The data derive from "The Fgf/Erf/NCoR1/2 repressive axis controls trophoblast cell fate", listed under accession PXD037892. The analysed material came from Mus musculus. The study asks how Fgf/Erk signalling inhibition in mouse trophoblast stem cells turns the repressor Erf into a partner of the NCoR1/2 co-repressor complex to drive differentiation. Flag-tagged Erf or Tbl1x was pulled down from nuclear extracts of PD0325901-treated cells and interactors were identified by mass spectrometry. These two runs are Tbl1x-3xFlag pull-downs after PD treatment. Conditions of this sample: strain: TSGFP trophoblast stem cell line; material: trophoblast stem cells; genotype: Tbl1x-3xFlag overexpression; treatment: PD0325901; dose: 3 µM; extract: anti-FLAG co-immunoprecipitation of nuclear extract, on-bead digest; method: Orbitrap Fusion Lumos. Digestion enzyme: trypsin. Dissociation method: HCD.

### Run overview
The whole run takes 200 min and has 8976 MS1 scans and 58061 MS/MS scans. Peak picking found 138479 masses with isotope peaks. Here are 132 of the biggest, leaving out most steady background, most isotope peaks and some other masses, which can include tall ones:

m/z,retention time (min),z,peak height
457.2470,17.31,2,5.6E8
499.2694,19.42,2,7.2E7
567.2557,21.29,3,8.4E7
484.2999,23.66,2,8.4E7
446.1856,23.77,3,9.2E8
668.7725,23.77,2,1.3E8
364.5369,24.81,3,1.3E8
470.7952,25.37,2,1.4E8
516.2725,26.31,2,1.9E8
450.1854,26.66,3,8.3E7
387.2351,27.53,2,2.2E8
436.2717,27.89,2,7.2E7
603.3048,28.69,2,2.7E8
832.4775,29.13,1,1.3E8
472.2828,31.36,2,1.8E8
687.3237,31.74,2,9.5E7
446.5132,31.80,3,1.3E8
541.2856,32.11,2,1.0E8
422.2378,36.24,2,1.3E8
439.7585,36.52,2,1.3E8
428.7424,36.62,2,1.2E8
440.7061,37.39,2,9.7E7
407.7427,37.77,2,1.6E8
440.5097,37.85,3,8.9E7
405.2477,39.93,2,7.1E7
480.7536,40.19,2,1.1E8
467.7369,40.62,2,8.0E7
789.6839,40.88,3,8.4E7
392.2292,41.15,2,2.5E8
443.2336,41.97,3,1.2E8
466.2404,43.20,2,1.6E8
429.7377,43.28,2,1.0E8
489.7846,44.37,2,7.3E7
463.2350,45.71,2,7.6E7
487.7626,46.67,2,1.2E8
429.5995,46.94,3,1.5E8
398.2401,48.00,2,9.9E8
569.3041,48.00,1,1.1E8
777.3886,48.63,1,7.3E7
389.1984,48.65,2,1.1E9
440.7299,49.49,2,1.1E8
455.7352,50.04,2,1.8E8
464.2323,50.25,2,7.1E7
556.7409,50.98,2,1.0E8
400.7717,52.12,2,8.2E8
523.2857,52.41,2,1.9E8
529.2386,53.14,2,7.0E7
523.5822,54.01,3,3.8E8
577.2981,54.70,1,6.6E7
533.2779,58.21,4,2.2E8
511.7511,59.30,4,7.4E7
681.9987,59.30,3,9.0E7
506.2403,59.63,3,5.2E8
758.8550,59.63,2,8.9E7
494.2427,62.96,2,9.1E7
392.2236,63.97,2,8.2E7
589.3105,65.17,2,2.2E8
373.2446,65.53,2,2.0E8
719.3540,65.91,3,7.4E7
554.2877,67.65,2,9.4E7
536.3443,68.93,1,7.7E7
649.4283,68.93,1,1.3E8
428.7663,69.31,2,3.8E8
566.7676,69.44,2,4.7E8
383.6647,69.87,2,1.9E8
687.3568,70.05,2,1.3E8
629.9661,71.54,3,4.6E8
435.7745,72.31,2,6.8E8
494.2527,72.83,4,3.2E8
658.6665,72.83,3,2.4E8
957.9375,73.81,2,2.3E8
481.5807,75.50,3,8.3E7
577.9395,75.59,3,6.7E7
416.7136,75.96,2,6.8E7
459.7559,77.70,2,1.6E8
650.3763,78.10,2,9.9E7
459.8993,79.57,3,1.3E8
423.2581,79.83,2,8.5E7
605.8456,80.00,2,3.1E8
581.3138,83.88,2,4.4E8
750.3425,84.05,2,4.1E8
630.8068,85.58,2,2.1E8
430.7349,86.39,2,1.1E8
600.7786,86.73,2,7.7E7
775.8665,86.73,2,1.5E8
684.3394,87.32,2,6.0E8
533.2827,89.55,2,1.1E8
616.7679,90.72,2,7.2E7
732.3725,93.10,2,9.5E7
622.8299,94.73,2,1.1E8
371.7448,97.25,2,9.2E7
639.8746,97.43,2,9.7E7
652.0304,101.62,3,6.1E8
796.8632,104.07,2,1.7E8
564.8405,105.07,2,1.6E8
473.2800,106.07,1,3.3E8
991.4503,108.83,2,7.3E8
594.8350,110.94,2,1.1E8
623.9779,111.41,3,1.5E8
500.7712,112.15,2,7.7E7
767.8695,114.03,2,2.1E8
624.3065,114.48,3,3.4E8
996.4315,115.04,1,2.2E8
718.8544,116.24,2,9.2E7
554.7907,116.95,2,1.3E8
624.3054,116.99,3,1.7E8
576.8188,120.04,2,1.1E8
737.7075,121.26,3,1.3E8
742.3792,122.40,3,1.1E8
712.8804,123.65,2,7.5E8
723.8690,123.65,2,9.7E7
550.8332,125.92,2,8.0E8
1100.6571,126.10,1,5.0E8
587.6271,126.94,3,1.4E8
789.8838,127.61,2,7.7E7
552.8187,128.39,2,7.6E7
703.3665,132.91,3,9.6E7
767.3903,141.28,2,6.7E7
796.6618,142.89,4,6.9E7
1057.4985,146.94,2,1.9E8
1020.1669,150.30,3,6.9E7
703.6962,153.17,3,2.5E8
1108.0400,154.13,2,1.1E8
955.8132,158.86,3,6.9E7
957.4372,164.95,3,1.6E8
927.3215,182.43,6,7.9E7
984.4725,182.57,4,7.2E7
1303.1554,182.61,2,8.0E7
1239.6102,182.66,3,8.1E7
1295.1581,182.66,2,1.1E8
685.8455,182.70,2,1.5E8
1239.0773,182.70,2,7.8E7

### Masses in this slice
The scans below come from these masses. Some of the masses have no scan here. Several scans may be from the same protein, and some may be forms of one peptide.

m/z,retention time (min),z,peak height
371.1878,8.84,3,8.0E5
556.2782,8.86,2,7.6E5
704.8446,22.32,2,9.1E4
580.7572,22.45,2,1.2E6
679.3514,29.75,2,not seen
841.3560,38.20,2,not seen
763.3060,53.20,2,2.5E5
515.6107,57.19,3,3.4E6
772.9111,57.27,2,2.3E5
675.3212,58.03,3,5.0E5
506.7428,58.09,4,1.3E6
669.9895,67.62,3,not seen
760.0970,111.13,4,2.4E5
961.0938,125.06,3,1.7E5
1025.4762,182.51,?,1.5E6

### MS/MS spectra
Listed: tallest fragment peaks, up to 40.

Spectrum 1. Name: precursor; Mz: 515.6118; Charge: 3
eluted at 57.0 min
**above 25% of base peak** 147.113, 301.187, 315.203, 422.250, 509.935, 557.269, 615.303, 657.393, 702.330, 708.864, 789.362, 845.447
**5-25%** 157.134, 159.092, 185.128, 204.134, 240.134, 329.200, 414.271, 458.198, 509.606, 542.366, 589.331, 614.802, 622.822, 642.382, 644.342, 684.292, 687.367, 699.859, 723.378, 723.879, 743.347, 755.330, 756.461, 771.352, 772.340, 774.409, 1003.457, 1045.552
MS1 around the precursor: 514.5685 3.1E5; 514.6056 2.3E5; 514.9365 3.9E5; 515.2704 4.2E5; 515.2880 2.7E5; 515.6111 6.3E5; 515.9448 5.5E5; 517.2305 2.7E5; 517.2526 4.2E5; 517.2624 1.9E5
Annotated peaks: 147.113: y1 +K; 204.134: y2 +G; 301.187: y3 +P; 414.271: y4 +L; 542.366: y5 +K; 657.393: y6 +D; 329.200: y6²⁺; 756.461: y7 +V; 422.250: y8²⁺ +S; 1045.552: y10 +SD; 644.342: y12²⁺ +EL; 708.864: y13²⁺ +E; 702.330: b6; 789.362: b7 +S; 1003.457: b9 +VD; 622.822: b11²⁺ +KL; 699.859: b13²⁺ +PG; 240.134: b2-H2O; 771.352: b7-H2O; 772.340: b7-NH3; 557.269: b10-H2O²⁺; 509.606: precursor-H2O³⁺; 509.935: precursor-NH3³⁺
Shortlist:
1) KEELSDSVDKLPGK: 99%
Protein: Transcriptional regulator ATRX (Atrx, Q61687)

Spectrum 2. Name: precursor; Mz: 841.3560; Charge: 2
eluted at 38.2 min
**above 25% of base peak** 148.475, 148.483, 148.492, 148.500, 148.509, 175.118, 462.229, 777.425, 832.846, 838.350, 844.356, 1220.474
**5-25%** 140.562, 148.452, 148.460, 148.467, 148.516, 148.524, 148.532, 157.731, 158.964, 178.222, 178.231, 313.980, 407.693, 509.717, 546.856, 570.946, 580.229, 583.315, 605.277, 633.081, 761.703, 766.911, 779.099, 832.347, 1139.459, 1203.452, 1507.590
Annotated peaks: 175.118: y1 +R; 462.229: y4 +GTE; 838.350: y8; 1139.459: y10 +WD; 844.356: b6; 509.717: b8²⁺ +SS; 1220.474: b10 +SD; 1507.590: b13 +GTE; 1203.452: b10-NH3; 832.347: precursor-H2O²⁺; 832.846: precursor-NH3²⁺
Shortlist:
1) REQEWDSSSDGTER: 90%
Protein: Transcriptional regulator ATRX (Atrx, Q61687)

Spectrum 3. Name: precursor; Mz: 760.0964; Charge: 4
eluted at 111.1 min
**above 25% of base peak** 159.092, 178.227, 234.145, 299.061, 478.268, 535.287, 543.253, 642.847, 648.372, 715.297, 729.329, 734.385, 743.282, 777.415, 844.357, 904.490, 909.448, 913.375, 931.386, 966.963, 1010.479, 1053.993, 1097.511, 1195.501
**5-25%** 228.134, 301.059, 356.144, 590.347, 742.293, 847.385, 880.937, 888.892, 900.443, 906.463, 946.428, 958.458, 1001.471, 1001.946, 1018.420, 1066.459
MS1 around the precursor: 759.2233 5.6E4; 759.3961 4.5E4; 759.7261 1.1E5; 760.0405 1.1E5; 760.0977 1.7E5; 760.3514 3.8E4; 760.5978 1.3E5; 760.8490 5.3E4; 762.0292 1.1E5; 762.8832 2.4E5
Annotated peaks: 234.145: y2 +SK; 478.268: y4 +PF; 535.287: y5 +G; 648.372: y6 +I; 777.415: y7 +E; 906.463: y8 +E; 880.937: y15²⁺; 909.448: y16²⁺ +G; 966.963: y17²⁺ +D; 1010.479: y18²⁺ +S; 1053.993: y19²⁺ +S; 1097.511: y20²⁺ +S; 543.253: b4; 729.329: b5 +W; 844.357: b6 +D; 931.386: b7 +S; 1018.420: b8 +S; 888.892: b15²⁺; 1001.946: b17²⁺ +PE; 1066.459: b18²⁺ +E; 1195.501: b20²⁺ +EE; 900.443: y16-H2O²⁺; 958.458: y17-NH3²⁺; 1001.471: y18-H2O²⁺; 913.375: b7-H2O; 356.144: int(PEE); 159.092: imm W
Shortlist:
1) REQEWDSSSDGTERLPEEEEIGPFSK: 99%
Protein: Transcriptional regulator ATRX (Atrx, Q61687)

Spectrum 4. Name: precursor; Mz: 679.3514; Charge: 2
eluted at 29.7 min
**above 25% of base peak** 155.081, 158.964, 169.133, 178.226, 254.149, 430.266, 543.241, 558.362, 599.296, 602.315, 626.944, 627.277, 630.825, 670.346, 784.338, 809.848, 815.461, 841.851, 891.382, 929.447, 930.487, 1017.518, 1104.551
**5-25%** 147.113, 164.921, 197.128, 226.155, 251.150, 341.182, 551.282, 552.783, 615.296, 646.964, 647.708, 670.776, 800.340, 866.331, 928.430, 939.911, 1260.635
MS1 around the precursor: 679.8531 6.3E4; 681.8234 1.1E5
Annotated peaks: 147.113: y1 +K; 430.266: y4 +PSV; 558.362: y5 +K; 815.461: y8 +GAE; 930.487: y9 +D; 1017.518: y10 +S; 1104.551: y11 +S; 552.783: y11²⁺; 602.315: y12²⁺ +V; 1260.635: y13 +G; 630.825: y13²⁺; 155.081: b2 +PG; 254.149: b3 +V; 341.182: b4 +S; 543.241: b6 +SD; 800.340: b9 +GAE; 928.430: b10 +K; 226.155: a3; 670.346: precursor-H2O²⁺
Shortlist:
1) PGVSSDGAEKPSVK: 99%
Protein: Transcriptional regulator ATRX (Atrx, Q61687)

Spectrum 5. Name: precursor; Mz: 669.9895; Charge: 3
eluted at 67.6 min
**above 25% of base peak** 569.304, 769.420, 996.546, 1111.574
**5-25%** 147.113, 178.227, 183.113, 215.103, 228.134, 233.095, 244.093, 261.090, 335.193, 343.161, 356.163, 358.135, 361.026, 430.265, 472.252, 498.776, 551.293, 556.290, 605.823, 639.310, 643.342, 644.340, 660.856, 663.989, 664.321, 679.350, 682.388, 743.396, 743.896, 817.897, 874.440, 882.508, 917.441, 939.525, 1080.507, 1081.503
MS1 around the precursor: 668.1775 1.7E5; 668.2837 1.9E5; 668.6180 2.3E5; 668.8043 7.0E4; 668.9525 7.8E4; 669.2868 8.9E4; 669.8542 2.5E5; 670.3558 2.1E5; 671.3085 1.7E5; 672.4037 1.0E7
Annotated peaks: 147.113: y1 +K; 430.265: y4 +PSV; 679.350: y14²⁺; 743.396: y15²⁺ +K; 817.897: y16²⁺ +C[Methylthio]; 874.440: y17²⁺ +L; 261.090: b2 +EM; 356.163: b3-H2O; 233.095: a2; 663.989: precursor-H2O³⁺; 664.321: precursor-H2O³⁺ 13C; 743.896: y15²⁺ 13C
Shortlist:
1) EMLC[Methylthio]KPGVSSDGAEKPSVK: 90%
Protein: Transcriptional regulator ATRX (Atrx, Q61687)
Likely interfering peptide: GAVDGGLSIPHSTK, 2+, precursor 669.85. Ions: 228.134: b3; 335.193: y3; 343.161: b4; 472.252: y4; 569.304: y5; 682.388: y6; 769.420: y7; 882.508: y8; 939.525: y9; 996.546: y10; 1111.574: y11

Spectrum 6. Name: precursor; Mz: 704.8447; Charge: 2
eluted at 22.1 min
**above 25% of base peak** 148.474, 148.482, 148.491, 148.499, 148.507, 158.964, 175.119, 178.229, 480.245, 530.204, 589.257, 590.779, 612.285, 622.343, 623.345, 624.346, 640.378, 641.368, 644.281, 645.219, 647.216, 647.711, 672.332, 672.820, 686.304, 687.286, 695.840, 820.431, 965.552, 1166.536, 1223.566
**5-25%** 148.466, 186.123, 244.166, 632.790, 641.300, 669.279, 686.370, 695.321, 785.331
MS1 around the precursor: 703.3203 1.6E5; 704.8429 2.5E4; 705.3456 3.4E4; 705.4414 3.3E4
Annotated peaks: 244.166: y2 +PK; 820.431: y7; 1166.536: y11; 1223.566: y12 +G; 612.285: y12²⁺; 186.123: b2 +GK; 589.257: b7; 695.840: precursor-H2O²⁺
Shortlist:
1) GKGGSSDGTDRFPK: 90%
Protein: Transcriptional regulator ATRX (Atrx, Q61687)

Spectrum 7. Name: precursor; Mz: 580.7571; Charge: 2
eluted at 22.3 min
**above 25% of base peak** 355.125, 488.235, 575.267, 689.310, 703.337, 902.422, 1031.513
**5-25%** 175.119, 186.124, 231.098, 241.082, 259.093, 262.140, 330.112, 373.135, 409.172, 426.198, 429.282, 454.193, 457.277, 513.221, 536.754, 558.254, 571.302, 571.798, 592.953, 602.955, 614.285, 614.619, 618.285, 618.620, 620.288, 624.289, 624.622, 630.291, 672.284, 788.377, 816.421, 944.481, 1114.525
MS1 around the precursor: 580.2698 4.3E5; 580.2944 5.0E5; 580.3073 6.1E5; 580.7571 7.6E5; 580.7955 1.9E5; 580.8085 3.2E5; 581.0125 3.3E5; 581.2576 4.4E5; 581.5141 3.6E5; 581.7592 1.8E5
Annotated peaks: 262.140: y2 +DK; 488.235: y4 +PE; 575.267: y5 +S; 689.310: y6 +N; 788.377: y7 +V; 902.422: y8 +N; 259.093: b2 +EE; 373.135: b3 +N; 672.284: y6-NH3; 241.082: b2-H2O; 355.125: b3-H2O; 454.193: b4-H2O; 231.098: a2
Shortlist:
1) EENVNSPEDK: 99%
Protein: Transcriptional regulator ATRX (Atrx, Q61687)
Likely interfering peptide: KSQLPGSESAR, 2+, precursor 580.31. Ions: 175.119: y1; 457.277: b4; 703.337: y7; 816.421: y8; 944.481: y9; 1031.513: y10

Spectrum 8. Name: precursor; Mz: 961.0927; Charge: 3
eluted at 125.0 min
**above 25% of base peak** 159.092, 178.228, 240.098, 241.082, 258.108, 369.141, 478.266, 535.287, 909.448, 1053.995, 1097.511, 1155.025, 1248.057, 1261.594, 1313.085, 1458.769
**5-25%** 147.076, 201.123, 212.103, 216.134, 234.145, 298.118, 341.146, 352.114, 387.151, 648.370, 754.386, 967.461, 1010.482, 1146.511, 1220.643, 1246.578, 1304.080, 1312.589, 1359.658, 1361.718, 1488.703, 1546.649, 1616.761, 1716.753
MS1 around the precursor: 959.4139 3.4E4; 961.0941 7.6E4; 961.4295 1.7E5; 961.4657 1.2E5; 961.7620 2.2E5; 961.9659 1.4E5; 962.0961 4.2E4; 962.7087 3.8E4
Against scan 3, this peptide measures about 156.10 Da lighter. Shared peaks include that scan's y2, y4, y5, y6, y16²⁺, y18²⁺, y19²⁺ and y20²⁺. Moved by the same mass: scan 3's b4 to 387.151 (b3 here).
Annotated peaks: 234.145: y2 +SK; 478.266: y4 +PF; 535.287: y5 +G; 648.370: y6 +I; 1261.594: y11; 909.448: y16²⁺; 1010.482: y18²⁺ +SD; 1053.995: y19²⁺ +S; 1097.511: y20²⁺ +S; 1155.025: y21²⁺ +D; 1248.057: y22²⁺ +W; 1312.589: y23²⁺ +E; 258.108: b2 +EQ; 387.151: b3 +E; 216.134: y2-H2O; 1304.080: y23-NH3²⁺; 240.098: b2-H2O; 241.082: b2-NH3; 369.141: b3-H2O; 159.092: imm W; 1313.085: y23²⁺ 13C
Shortlist:
1) EQEWDSSSDGTERLPEEEEIGPFSK: 99%
Protein: Transcriptional regulator ATRX (Atrx, Q61687)

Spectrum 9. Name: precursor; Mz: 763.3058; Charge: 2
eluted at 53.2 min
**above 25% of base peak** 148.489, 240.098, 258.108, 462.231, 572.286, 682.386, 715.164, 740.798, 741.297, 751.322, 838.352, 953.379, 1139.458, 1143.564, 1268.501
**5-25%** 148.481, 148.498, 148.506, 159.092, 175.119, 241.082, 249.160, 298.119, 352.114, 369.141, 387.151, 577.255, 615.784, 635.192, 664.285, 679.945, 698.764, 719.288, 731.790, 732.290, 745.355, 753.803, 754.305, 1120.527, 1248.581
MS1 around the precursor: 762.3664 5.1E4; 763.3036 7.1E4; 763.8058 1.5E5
Compared with scan 2, this peptide measures about 156.10 Da lighter. Recurring here: scan 2's y1, y4, y8 and y10.
Annotated peaks: 175.119: y1 +R; 462.231: y4 +GTE; 577.255: y5 +D; 664.285: y6 +S; 751.322: y7 +S; 838.352: y8 +S; 953.379: y9 +D; 1139.458: y10 +W; 1268.501: y11 +E; 258.108: b2 +EQ; 387.151: b3 +E; 240.098: b2-H2O; 241.082: b2-NH3; 369.141: b3-H2O; 754.305: precursor-H2O²⁺; 159.092: imm W
Shortlist:
1) EQEWDSSSDGTER: 99%
Protein: Transcriptional regulator ATRX (Atrx, Q61687)

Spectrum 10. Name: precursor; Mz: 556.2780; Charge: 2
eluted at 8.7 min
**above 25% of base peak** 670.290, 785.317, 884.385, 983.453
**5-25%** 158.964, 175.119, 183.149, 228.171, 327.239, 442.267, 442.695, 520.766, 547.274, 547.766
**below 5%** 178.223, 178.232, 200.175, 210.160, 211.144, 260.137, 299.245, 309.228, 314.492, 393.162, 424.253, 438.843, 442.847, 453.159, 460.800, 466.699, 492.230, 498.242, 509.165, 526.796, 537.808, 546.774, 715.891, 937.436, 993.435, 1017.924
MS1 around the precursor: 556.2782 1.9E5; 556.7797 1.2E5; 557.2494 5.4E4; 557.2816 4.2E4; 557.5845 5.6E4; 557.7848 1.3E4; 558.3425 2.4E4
Annotated peaks: 175.119: y1 +R; 498.242: y4 +GHE; 670.290: y6 +N[Deamidated]G; 785.317: y7 +D; 393.162: y7²⁺; 884.385: y8 +V; 442.695: y8²⁺; 983.453: y9 +V; 492.230: y9²⁺; 228.171: b2 +KV; 327.239: b3 +V; 442.267: b4 +D; 937.436: b9; 210.160: b2-H2O; 211.144: b2-NH3; 309.228: b3-H2O; 424.253: b4-H2O; 200.175: a2; 299.245: a3; 547.274: precursor-H2O²⁺; 547.766: precursor-NH3²⁺
Shortlist:
1) KVVDN[Deamidated]GGHER: 90%
Protein: Transcriptional regulator ATRX (Atrx, Q61687)

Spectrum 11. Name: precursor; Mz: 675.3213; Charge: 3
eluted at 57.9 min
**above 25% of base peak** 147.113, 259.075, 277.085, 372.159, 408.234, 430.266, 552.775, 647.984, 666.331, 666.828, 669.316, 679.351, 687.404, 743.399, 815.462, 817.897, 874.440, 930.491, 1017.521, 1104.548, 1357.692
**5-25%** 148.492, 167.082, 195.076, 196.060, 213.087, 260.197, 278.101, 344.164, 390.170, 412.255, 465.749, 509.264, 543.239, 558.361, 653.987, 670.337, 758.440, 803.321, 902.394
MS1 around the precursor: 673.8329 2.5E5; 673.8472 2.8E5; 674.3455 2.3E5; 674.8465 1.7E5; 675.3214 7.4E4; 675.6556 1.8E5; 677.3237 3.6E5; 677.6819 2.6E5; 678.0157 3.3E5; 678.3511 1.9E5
Relative to scan 5, the neutral mass is about 16.00 Da heavier. Shared peaks include scan 5's y1, y4, y14²⁺, y15²⁺, y16²⁺ and y17²⁺. Moved by the same mass: that scan's b2 to 277.085.
Annotated peaks: 147.113: y1 +K; 430.266: y4 +PSV; 558.361: y5 +K; 687.404: y6 +E; 758.440: y7 +A; 815.462: y8 +G; 408.234: y8²⁺; 930.491: y9 +D; 465.749: y9²⁺; 1017.521: y10 +S; 509.264: y10²⁺; 1104.548: y11 +S; 552.775: y11²⁺; 1357.692: y14 +PGV; 679.351: y14²⁺; 743.399: y15²⁺ +K; 817.897: y16²⁺ +C[Methylthio]; 874.440: y17²⁺ +L; 277.085: b2 +EM[Oxidation]; 390.170: b3 +L; 412.255: y4-H2O; 213.087: b2-CH4SO; 259.075: b2-H2O; 372.159: b3-H2O; 803.321: b7-H2O; 902.394: b8-H2O; 653.987: precursor-CH4SO³⁺; 669.316: precursor-H2O³⁺; 278.101: int(C[Methylthio]K); 543.239: int(PGVSSD)
Shortlist:
1) EM[Oxidation]LC[Methylthio]KPGVSSDGAEKPSVK: 99%
Protein: Transcriptional regulator ATRX (Atrx, Q61687)

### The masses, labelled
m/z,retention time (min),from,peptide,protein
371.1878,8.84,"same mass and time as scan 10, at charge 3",KVVDN[Deamidated]GGHER,Atrx
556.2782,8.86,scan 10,KVVDN[Deamidated]GGHER,Atrx
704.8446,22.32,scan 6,GKGGSSDGTDRFPK,Atrx
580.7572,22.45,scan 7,EENVNSPEDK,Atrx
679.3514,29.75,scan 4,PGVSSDGAEKPSVK,Atrx
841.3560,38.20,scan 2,REQEWDSSSDGTER,Atrx
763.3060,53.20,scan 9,EQEWDSSSDGTER,Atrx
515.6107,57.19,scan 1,KEELSDSVDKLPGK,Atrx
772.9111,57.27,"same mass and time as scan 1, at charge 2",KEELSDSVDKLPGK,Atrx
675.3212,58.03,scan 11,EM[Oxidation]LC[Methylthio]KPGVSSDGAEKPSVK,Atrx
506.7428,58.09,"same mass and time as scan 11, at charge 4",EM[Oxidation]LC[Methylthio]KPGVSSDGAEKPSVK,Atrx
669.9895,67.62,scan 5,EMLC[Methylthio]KPGVSSDGAEKPSVK,Atrx
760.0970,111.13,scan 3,REQEWDSSSDGTERLPEEEEIGPFSK,Atrx
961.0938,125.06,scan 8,EQEWDSSSDGTERLPEEEEIGPFSK,Atrx
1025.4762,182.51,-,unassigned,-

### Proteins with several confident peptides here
- Scans 1, 2, 3, 4, 5, 6, 7, 8, 9, 10 and 11: 10 peptides of Transcriptional regulator ATRX (Atrx, Q61687). These scans cover residues 837-846, 888-916, 936-949, 985-1010 and 1037-1050 of its 2476 residues.